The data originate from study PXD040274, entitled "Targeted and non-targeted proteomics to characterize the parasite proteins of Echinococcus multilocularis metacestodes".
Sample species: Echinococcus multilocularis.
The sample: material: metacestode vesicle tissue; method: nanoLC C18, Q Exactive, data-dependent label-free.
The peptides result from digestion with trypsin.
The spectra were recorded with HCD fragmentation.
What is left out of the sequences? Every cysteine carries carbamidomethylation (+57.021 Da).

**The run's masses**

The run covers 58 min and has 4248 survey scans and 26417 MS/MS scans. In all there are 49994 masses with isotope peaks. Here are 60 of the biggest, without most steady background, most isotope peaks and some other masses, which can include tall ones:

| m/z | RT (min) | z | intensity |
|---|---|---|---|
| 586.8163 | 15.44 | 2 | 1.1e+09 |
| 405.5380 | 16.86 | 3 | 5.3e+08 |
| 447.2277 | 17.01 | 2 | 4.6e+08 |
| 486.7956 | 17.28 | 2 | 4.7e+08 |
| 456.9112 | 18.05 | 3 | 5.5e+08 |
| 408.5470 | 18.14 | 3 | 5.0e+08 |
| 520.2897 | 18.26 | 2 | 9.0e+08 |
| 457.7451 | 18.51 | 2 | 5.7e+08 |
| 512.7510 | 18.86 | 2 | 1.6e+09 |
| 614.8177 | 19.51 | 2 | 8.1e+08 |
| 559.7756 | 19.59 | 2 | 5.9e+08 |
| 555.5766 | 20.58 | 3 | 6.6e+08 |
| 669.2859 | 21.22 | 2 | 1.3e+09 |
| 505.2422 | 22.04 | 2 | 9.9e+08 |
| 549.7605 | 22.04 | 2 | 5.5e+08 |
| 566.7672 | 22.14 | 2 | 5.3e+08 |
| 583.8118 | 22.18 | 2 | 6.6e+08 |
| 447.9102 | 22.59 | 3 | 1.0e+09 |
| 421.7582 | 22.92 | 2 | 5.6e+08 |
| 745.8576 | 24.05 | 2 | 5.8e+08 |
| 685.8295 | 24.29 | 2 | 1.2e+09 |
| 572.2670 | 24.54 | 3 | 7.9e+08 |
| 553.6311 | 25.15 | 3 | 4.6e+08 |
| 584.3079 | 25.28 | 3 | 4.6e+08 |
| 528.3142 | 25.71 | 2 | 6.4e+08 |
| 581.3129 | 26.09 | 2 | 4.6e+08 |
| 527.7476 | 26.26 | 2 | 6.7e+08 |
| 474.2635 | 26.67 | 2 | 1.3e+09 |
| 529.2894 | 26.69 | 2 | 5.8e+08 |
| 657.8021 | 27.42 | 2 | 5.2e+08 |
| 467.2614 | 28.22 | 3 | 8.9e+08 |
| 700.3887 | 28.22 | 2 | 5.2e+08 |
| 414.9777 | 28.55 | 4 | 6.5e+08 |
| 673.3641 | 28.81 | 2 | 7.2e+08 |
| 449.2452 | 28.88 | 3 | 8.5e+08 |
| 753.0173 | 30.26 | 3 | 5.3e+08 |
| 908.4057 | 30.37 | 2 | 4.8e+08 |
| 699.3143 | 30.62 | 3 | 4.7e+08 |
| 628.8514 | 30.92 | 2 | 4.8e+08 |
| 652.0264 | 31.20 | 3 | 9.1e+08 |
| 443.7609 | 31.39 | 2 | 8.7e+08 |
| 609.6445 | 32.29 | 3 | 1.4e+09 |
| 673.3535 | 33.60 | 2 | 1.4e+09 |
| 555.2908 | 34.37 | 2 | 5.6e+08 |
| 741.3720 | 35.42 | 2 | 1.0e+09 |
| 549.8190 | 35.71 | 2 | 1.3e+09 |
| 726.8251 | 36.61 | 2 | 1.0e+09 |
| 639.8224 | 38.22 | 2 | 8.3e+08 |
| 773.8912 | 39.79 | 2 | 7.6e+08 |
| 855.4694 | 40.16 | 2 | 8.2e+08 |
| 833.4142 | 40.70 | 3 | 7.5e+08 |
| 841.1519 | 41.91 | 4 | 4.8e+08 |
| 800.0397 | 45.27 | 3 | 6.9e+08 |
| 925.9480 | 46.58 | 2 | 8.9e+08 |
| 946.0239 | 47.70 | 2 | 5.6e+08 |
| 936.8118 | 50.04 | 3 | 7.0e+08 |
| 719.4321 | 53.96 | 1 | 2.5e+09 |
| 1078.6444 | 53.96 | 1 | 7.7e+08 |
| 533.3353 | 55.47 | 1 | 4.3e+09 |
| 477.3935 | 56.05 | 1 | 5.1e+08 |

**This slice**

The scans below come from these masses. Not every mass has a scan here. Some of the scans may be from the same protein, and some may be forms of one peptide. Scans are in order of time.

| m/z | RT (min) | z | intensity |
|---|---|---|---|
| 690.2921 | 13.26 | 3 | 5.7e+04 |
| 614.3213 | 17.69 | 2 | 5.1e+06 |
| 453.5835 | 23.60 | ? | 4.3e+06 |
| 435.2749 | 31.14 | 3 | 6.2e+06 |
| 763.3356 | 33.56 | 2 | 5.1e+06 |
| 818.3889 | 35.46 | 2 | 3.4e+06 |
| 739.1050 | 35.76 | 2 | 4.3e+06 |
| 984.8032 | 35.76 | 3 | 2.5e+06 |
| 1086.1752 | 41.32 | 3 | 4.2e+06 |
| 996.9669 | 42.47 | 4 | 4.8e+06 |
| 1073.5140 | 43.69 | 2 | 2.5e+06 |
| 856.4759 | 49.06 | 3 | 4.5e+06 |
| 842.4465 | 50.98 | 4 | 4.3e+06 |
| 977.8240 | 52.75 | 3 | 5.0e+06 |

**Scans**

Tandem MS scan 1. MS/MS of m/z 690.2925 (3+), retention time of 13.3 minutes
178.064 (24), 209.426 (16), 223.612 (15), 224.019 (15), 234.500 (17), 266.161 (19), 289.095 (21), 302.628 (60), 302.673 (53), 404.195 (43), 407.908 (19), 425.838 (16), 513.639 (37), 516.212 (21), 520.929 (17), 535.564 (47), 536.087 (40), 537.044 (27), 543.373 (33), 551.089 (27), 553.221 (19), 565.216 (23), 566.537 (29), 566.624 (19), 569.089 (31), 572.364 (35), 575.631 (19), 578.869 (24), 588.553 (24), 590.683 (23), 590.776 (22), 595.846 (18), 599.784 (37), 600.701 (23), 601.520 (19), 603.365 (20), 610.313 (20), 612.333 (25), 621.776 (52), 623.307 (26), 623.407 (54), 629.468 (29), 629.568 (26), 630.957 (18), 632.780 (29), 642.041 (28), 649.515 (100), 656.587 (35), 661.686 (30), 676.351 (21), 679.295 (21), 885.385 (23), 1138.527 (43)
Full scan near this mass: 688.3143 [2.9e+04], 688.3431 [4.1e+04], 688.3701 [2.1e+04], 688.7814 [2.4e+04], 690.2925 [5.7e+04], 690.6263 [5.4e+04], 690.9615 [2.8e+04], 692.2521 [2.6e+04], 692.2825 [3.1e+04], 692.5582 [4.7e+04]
Proposed peptide: none found

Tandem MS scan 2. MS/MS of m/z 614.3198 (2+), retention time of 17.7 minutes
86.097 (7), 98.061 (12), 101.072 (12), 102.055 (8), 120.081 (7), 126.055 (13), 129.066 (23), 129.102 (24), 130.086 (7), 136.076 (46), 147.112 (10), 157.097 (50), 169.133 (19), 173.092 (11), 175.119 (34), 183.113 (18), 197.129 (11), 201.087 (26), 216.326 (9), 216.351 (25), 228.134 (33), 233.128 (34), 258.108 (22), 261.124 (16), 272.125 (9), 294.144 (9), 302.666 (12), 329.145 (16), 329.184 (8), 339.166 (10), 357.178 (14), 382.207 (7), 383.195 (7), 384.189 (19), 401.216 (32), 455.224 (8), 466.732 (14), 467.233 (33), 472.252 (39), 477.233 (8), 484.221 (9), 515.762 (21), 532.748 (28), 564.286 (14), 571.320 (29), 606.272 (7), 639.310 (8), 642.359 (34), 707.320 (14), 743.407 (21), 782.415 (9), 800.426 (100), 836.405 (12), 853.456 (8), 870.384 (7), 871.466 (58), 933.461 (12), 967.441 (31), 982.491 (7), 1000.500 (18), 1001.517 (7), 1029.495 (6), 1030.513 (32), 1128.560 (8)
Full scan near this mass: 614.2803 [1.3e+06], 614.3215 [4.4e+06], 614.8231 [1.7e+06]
Proposed peptide: VGAEAGTAVAPER [confident, 99%]
Protein: Oxysterol-binding protein (EmuJ_000850900, A0A068YCB1)
Fragment assignments:
* 800.426 = y8
* 871.466 = y9
* 157.097 = b2
* 472.252 = y4
* 175.119 = y1
* 642.359 = y6
* 467.233 = b6-H2O
* 228.134 = b3
* 401.216 = y3
* 571.320 = y5
* 201.087 = int(AE)
* 129.102 = a2
* 129.066 = int(GA)
* 258.108 = int(GAE)
* 743.407 = y7
* 384.189 = y3-NH3
* 1000.500 = y10
* 329.145 = int(GAEA)
* 357.178 = b4
* 101.072 = int(GA-CO)
* 173.092 = int(TA)
* 339.166 = b4-H2O
* 272.125 = int(AEA)
* 782.415 = y8-H2O
* 455.224 = y4-NH3
* 853.456 = y9-H2O
* 102.055 = imm(E)
* 329.184 = a4
* 639.310 = b8-H2O
* 1128.560 = y12
* 982.491 = y10-H2O
Looks chimeric with: YPPYTESNEK, charge 2, m/z 614.28; its peaks: y1 147.112, b2 261.124, y4 477.233, y5 606.272, y6 707.320, y7 870.384, y8 967.441

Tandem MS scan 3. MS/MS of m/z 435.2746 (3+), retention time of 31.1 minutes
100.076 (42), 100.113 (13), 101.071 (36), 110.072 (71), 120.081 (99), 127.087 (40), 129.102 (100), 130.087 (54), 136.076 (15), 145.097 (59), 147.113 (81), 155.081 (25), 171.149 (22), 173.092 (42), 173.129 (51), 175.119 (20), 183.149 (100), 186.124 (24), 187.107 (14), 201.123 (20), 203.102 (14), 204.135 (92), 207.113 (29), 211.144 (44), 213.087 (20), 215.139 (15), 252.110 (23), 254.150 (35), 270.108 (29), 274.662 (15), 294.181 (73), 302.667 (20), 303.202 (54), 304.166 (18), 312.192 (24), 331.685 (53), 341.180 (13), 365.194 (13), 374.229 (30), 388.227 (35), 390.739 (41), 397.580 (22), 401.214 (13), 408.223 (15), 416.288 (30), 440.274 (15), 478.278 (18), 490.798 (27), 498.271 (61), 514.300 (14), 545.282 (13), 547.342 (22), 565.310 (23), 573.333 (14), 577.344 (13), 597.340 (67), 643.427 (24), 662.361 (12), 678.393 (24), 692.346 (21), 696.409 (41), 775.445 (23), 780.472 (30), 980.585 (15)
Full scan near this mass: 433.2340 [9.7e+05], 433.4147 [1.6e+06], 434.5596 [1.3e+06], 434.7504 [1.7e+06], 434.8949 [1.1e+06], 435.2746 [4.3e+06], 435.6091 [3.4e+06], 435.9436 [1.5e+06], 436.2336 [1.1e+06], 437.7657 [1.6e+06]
Proposed peptide: IPLTVHNIIVGK [confident, 99%]
Protein: Oxysterol-binding protein (EmuJ_000850900, A0A068YCB1)
Fragment assignments:
* 129.102 = y1-H2O
* 183.149 = a2
* 204.135 = y2
* 147.113 = y1
* 294.181 = int(PLT-H2O)
* 110.072 = imm(H)
* 303.202 = y3
* 130.087 = y1-NH3
* 211.144 = b2
* 390.739 = y7^2
* 388.227 = b7^2
* 416.288 = y4
* 780.472 = y7
* 490.798 = y9^2
* 186.124 = y2-H2O
* 312.192 = int(PLT)
* 775.445 = b7
* 397.580 = y11^3
* 547.342 = y10^2
* 478.278 = int(HNII)
* 440.274 = y8^2
* 980.585 = y9
* 187.107 = y2-NH3
* 365.194 = int(HNI)
* 662.361 = int(PLTVHN)

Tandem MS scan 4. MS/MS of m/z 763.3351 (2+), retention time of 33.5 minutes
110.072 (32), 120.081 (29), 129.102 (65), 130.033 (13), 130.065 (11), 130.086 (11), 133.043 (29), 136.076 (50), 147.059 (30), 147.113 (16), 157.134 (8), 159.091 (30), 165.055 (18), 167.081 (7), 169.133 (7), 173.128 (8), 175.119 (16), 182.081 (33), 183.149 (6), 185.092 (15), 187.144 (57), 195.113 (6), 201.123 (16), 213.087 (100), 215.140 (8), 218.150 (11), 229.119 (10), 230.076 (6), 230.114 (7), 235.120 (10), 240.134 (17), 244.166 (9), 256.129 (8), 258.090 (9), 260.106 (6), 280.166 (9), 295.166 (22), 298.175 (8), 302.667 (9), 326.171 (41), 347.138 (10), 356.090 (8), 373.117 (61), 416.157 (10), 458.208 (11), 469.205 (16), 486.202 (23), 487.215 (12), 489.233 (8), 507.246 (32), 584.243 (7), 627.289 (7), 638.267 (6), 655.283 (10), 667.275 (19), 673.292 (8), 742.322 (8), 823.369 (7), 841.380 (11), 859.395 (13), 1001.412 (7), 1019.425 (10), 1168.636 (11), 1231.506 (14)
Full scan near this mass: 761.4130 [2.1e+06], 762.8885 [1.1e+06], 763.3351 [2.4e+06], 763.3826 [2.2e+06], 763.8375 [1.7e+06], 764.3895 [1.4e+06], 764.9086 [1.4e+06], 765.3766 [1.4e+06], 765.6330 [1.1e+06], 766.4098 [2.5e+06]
Proposed peptide: EKNDWSVCPDLY [confident, 99%]
Protein: Oxysterol-binding protein (EmuJ_000850900, A0A068YCB1)
Fragment assignments:
* 373.117 = int(CPD)
* 136.076 = imm(Y)
* 326.171 = int(PDL)
* 182.081 = y1
* 507.246 = y4
* 159.091 = imm(W)
* 133.043 = imm(C(cam))
* 486.202 = int(CPDL)
* 295.166 = y2
* 667.275 = y5
* 240.134 = b2-H2O
* 469.205 = b4-H2O
* 1231.506 = b10
* 859.395 = b7
* 487.215 = b4
* 841.380 = b7-H2O
* 655.283 = b5-H2O
* 416.157 = int(NDW)
* 347.138 = int(SVC)
* 1019.425 = b8
* 673.292 = b5
* 742.322 = b6-H2O
* 489.233 = y4-H2O
* 1001.412 = b8-H2O

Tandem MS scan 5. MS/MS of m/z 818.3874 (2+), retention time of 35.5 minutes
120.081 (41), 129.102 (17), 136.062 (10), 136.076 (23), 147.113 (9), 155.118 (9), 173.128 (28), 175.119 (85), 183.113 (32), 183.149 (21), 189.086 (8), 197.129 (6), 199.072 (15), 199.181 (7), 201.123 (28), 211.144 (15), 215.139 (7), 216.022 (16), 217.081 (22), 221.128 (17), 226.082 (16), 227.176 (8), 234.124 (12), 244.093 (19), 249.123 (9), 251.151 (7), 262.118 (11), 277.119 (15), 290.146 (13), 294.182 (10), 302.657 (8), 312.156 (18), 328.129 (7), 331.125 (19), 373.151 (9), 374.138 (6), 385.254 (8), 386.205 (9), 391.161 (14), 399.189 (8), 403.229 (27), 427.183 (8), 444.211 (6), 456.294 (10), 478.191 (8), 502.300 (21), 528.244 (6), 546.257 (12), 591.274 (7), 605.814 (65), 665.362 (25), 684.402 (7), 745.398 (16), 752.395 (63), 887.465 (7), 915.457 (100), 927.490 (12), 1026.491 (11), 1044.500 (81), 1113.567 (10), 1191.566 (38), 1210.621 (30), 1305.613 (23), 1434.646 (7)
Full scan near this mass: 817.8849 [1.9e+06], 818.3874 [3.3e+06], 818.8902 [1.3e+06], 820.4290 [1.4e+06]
Proposed peptide: LSENFEYSYVLDR selected as M+1 [confident, 99%]
Protein: Oxysterol-binding protein (EmuJ_000850900, A0A068YCB1)
Fragment assignments:
* 915.457 = y7
* 175.119 = y1
* 1044.500 = y8
* 752.395 = y6
* 120.081 = imm(F)
* 1191.566 = y9
* 183.113 = b2-H2O
* 201.123 = b2
* 173.128 = a2
* 403.229 = y3
* 665.362 = y5
* 1305.613 = y10
* 136.076 = imm(Y)
* 217.081 = int(SE)
* 502.300 = y4
* 331.125 = int(SEN)
* 244.093 = int(EN)
* 312.156 = b3-H2O
* 226.082 = int(EN-H2O)
* 199.072 = int(SE-H2O)
* 277.119 = int(FE)
* 391.161 = int(ENF)
* 290.146 = y2
* 234.124 = int(NF-CO)
* 262.118 = int(NF)
* 1026.491 = y8-H2O
* 373.151 = int(ENF-H2O)
* 249.123 = int(FE-CO)
* 386.205 = y3-NH3
* 478.191 = int(SENF)
* 189.086 = int(SE-CO)
* 427.183 = b4-NH3
* 591.274 = b5
* 1434.646 = y11
* 444.211 = b4

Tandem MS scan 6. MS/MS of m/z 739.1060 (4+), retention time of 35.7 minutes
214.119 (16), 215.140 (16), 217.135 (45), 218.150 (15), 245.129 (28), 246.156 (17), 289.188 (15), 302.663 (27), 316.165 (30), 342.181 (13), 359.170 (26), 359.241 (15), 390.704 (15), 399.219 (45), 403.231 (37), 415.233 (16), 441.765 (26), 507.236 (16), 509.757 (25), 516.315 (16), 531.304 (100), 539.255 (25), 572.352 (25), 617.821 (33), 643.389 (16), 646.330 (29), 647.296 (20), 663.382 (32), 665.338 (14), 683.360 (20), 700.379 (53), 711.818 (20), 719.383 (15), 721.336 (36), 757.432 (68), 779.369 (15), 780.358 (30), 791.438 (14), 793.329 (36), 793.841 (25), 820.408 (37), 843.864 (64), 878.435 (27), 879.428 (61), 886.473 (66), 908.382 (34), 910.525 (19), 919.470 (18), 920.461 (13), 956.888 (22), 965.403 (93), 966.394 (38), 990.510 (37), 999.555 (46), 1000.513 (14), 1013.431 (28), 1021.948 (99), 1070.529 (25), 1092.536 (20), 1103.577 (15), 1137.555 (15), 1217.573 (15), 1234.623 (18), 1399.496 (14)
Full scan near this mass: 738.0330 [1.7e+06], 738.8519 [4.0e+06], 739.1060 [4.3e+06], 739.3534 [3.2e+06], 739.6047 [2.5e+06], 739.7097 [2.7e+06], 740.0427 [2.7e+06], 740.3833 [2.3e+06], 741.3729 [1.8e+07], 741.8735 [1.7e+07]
Proposed peptide: VNKPFNPLLNETYECDRTDDLGWR selected as M+1 [confident, 99%]
Protein: Oxysterol-binding protein (EmuJ_000850900, A0A068YCB1)
Fragment assignments:
* 531.304 = y4
* 1021.948 = y16^2
* 965.403 = y15^2
* 843.864 = y13^2
* 700.379 = b6
* 399.219 = b7^2
* 908.382 = y14^2
* 646.330 = y5
* 1013.431 = y16-NH3^2
* 359.170 = int(PFN)
* 509.757 = y8^2
* 956.888 = y15-NH3^2
* 214.119 = b2
* 390.704 = b7-NH3^2
* 342.181 = b6-NH3^2

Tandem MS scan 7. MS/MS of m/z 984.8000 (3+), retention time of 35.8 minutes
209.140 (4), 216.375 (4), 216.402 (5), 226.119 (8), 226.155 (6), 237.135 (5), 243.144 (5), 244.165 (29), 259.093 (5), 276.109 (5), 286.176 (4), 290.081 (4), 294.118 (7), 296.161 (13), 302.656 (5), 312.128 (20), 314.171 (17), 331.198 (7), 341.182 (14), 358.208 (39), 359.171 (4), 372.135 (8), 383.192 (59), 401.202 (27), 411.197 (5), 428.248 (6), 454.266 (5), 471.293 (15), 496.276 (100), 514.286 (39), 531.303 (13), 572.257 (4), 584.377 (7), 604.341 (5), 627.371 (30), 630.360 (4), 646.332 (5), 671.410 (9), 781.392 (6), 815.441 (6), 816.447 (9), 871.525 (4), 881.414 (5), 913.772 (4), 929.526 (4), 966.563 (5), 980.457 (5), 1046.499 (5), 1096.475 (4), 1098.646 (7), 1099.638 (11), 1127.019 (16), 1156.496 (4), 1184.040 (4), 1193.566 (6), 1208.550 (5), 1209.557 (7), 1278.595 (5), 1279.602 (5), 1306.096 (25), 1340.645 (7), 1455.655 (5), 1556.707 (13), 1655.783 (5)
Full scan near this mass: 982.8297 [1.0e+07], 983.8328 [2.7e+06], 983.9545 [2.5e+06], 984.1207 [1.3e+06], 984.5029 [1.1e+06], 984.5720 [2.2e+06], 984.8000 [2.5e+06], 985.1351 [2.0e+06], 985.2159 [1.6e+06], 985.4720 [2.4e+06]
Proposed peptide: VNKPFNPLLNETYECDRTDDLGWR [tentative, 60%]
Protein: Oxysterol-binding protein (EmuJ_000850900, A0A068YCB1), if the peptide is right
Fragment assignments:
* 1306.096 = y21^2
* 1127.019 = y18^2
* 531.303 = y4
* 646.332 = y5
* 1184.040 = y19^2
* 913.772 = y22^3

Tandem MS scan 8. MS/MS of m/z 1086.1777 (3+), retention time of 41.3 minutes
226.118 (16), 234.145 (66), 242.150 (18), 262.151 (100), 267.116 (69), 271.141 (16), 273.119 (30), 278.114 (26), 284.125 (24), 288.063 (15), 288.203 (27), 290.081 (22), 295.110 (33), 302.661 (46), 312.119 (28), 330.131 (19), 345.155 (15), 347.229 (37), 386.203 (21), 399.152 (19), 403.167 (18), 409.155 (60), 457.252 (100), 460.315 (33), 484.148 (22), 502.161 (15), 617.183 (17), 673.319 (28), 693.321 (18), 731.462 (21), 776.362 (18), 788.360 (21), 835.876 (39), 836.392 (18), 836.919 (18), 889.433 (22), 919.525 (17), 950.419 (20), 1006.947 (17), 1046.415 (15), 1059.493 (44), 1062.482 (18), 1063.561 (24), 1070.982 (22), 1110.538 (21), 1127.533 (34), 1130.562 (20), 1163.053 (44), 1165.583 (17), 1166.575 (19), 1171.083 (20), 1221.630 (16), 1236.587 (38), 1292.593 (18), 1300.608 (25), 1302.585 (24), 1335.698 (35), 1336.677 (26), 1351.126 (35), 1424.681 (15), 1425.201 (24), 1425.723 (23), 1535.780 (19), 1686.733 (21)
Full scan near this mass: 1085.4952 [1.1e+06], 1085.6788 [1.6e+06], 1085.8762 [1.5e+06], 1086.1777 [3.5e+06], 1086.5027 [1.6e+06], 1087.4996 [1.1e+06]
Proposed peptide: MYNFTQFAIQLNDRPDNEPNLCPTDSR [fairly confident, 90%]
Protein: Oxysterol-binding protein (EmuJ_000850900, A0A068YCB1)
Fragment assignments:
* 262.151 = y2
* 267.116 = a2
* 409.155 = b3
* 1163.053 = y20^2
* 1059.493 = y9
* 835.876 = y14^2
* 1236.587 = y21^2
* 1351.126 = y23^2
* 1127.533 = y19^2
* 295.110 = b2
* 1300.608 = y22^2
* 1302.585 = y11
* 1070.982 = y18^2
* 950.419 = y16^2
* 1062.482 = y18-NH3^2
* 1006.947 = y17^2
* 1424.681 = y24^2

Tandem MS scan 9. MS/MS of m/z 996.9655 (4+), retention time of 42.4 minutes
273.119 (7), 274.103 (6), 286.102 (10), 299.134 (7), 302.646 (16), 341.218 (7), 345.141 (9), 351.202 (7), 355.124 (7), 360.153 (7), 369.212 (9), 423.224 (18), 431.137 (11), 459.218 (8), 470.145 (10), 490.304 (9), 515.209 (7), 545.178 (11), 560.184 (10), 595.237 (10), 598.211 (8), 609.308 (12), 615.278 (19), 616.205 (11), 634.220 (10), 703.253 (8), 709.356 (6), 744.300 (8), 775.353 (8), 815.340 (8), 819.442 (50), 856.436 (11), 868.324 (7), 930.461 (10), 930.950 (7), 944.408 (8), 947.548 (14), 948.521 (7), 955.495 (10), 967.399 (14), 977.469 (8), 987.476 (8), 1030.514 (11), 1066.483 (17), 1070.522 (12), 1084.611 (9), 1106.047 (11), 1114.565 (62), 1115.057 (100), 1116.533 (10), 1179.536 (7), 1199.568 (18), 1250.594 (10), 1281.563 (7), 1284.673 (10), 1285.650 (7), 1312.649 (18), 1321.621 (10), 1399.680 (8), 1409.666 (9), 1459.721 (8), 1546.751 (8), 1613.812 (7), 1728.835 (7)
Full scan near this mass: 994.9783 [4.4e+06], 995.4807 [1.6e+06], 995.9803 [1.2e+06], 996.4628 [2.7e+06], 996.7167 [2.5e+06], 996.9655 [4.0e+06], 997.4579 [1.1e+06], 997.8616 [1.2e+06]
Proposed peptide: ESSSDGASSTAGTSASSANVPASLMDTLDEAHKPLWFEK selected as M+3 [fairly confident, 85%]
Protein: Oxysterol-binding protein (EmuJ_000850900, A0A068YCB1)
Fragment assignments:
* 1115.057 = y19^2 M+1
* 1114.565 = y19^2
* 819.442 = y6
* 615.278 = int(PASLMD)
* 423.224 = y3
* 947.548 = y7
* 609.308 = y4
* 856.436 = y14-NH3^2
* 1030.514 = y17^2
* 545.178 = b6-H2O
* 1106.047 = y19-NH3^2
* 286.102 = b3-H2O
* 1284.673 = y10
* 634.220 = b7
* 930.461 = y15^2
* 369.212 = int(PASL)
* 1084.611 = y8
* 703.253 = b8-H2O
* 1399.680 = y11
* 360.153 = int(SSAN)
* 1728.835 = y14
* 1613.812 = y13
* 273.119 = int(SAN)

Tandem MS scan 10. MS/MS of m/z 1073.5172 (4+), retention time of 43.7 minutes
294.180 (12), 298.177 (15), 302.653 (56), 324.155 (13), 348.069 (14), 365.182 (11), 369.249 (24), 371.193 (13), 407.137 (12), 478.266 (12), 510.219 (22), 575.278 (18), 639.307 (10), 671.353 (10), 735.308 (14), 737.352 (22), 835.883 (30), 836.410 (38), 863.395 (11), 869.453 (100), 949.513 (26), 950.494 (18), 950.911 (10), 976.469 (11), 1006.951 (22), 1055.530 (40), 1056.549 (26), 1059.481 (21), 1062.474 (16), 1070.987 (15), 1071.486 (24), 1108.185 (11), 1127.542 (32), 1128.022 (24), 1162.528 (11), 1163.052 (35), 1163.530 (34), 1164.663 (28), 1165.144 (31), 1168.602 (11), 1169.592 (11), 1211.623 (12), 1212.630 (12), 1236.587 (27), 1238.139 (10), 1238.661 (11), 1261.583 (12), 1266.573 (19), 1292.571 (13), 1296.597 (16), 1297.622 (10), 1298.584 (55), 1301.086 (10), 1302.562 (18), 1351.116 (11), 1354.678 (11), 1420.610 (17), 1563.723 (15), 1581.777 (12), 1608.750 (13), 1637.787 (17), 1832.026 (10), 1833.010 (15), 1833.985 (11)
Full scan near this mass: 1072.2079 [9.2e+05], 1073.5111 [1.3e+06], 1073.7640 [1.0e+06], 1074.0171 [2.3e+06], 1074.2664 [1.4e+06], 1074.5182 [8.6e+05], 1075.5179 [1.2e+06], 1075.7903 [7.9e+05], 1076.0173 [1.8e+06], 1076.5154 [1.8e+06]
Proposed peptide: VSPLPPEADKMYNFTQFAIQLNDRPDNEPNLCPTDSR selected as M+1 [leaning, 75%]; else VSPLPPEADKMYN(deam)FTQFAIQLNDRPDNEPNLCPTDSR [doubtful, 10%]
Protein: Oxysterol-binding protein (EmuJ_000850900, A0A068YCB1)
Fragment assignments under the best match:
* 1298.584 = y33^3
* 1163.052 = y20^2
* 1127.542 = y19^2
* 835.883 = y14^2
* 1236.587 = y21^2
* 1071.486 = y18^2 M+1
* 510.219 = int(PPEAD)
* 1006.951 = y17^2
* 1059.481 = y9
* 1302.562 = y11
* 575.278 = y5
* 1062.474 = y18-NH3^2
* 1070.987 = y18^2
* 298.177 = int(SPL)
* 735.308 = y6
* 324.155 = int(PPE)
* 1351.116 = y23^2

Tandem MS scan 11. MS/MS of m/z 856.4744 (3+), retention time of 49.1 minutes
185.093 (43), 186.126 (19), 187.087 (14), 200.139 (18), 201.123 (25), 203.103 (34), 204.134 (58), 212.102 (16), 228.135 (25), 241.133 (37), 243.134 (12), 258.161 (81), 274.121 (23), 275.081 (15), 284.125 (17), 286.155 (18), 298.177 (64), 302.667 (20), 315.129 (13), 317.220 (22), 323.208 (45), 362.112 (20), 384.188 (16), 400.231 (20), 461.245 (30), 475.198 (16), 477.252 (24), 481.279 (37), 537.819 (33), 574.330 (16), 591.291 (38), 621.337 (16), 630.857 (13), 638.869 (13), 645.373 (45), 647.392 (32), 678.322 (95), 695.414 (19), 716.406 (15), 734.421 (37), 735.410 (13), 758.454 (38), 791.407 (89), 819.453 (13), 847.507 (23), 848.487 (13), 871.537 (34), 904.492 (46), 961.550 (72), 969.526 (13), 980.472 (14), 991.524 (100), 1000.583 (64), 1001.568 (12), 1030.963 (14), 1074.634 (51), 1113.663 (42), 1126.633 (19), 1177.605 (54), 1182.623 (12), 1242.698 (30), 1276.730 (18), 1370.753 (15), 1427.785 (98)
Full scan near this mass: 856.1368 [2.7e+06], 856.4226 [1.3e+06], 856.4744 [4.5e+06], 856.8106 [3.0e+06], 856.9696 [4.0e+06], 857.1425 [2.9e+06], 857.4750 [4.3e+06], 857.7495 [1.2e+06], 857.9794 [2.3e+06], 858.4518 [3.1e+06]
Proposed peptide: TTIPPKPNISLNLWSILSNCIGK selected as M+1 [confident, 98%]
Protein: Oxysterol-binding protein (EmuJ_000850900, A0A068YCB1)
Fragment assignments:
* 991.524 = y9
* 678.322 = y6
* 791.407 = y7
* 298.177 = b3-H2O
* 204.134 = y2
* 1177.605 = y10
* 904.492 = y8
* 323.208 = int(PPK)
* 185.093 = b2-H2O
* 591.291 = y5
* 203.103 = b2
* 647.392 = int(PPKPNI)
* 477.252 = y4
* 317.220 = y3
* 362.112 = int(SNC)
* 186.126 = y2-H2O
* 695.414 = b13^2
* 1276.730 = b12
* 475.198 = int(LSNC)
* 638.869 = b12^2

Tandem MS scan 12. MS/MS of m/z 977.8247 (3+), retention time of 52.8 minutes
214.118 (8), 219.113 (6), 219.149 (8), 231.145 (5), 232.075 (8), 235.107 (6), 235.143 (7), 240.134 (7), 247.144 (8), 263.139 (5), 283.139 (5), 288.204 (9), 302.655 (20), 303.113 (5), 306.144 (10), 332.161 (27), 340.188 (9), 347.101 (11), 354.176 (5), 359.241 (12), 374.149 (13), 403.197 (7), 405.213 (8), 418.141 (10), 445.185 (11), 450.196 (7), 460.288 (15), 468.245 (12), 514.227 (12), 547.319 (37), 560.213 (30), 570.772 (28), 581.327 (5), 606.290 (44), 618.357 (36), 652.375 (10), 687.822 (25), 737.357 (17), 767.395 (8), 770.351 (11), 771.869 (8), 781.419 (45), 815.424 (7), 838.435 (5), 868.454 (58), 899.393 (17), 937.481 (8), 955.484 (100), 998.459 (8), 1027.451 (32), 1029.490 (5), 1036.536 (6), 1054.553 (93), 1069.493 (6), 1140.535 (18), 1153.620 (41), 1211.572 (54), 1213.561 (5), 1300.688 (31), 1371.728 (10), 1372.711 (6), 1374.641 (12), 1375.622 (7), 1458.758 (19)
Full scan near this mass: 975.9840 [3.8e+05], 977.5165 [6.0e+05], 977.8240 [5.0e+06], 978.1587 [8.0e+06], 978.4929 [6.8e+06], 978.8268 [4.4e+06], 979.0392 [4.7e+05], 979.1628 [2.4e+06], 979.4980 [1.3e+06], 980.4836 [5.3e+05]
Proposed peptide: AAACADPLEQLAYVSAFVVSSYASTALR [confident, 99%]
Protein: Oxysterol-binding protein (EmuJ_000850900, A0A068YCB1)
Fragment assignments:
* 955.484 = y9
* 1054.553 = y10
* 868.454 = y8
* 1211.572 = b12
* 781.419 = y7
* 1153.620 = y11
* 547.319 = y5
* 618.357 = y6
* 1027.451 = b10
* 1300.688 = y12
* 560.213 = b6
* 1458.758 = y14
* 1140.535 = b11
* 899.393 = b9
* 460.288 = y4
* 374.149 = b4
* 1374.641 = b13
* 468.245 = int(PLEQ)
* 359.241 = y3
* 770.351 = b8
* 347.101 = int(CAD)
* 445.185 = b5
* 306.144 = int(SAF)
* 418.141 = int(ACAD)
* 1371.728 = y13
* 288.204 = y2
* 340.188 = int(PLE)
* 247.144 = int(FV)
* 232.075 = int(AC)
* 219.149 = int(FV-CO)
* 405.213 = int(VSAF)
* 937.481 = y9-H2O
* 214.118 = b3
* 235.143 = int(YV-CO)
* 219.113 = int(AF)
* 235.107 = int(AY)
* 1036.536 = y10-H2O
* 581.327 = int(PLEQL)
* 303.113 = int(AAC)
* 263.139 = int(YV)

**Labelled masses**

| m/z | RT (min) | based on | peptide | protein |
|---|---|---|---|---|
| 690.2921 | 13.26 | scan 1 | no label | - |
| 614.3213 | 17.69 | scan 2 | VGAEAGTAVAPER | Oxysterol-binding protein (A0A068YCB1) |
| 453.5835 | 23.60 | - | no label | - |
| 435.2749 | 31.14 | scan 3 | IPLTVHNIIVGK | Oxysterol-binding protein (A0A068YCB1) |
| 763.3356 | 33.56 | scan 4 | EKNDWSVCPDLY | Oxysterol-binding protein (A0A068YCB1) |
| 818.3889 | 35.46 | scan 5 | LSENFEYSYVLDR selected as M+1 | Oxysterol-binding protein (A0A068YCB1) |
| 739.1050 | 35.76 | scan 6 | VNKPFNPLLNETYECDRTDDLGWR selected as M+1 | Oxysterol-binding protein (A0A068YCB1) |
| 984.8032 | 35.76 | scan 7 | VNKPFNPLLNETYECDRTDDLGWR (uncertain) | Oxysterol-binding protein (A0A068YCB1), if the peptide is right |
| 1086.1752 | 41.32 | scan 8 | MYNFTQFAIQLNDRPDNEPNLCPTDSR | Oxysterol-binding protein (A0A068YCB1) |
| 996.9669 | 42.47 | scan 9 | ESSSDGASSTAGTSASSANVPASLMDTLDEAHKPLWFEK selected as M+3 | Oxysterol-binding protein (A0A068YCB1) |
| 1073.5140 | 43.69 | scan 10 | VSPLPPEADKMYNFTQFAIQLNDRPDNEPNLCPTDSR selected as M+1 (uncertain) | Oxysterol-binding protein (A0A068YCB1) |
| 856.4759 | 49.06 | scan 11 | TTIPPKPNISLNLWSILSNCIGK selected as M+1 | Oxysterol-binding protein (A0A068YCB1) |
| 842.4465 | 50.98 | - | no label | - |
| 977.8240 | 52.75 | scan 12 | AAACADPLEQLAYVSAFVVSSYASTALR | Oxysterol-binding protein (A0A068YCB1) |

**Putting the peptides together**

- Scans 2, 3, 4, 5, 6, 8, 9, 10, 11 and 12: 10 peptides of Oxysterol-binding protein (EmuJ_000850900, A0A068YCB1). These scans cover residues 330-342, 355-377, 398-462, 525-536, 627-663, 705-743 and 765-776 of its 776 residues. Scan 7 may belong here too.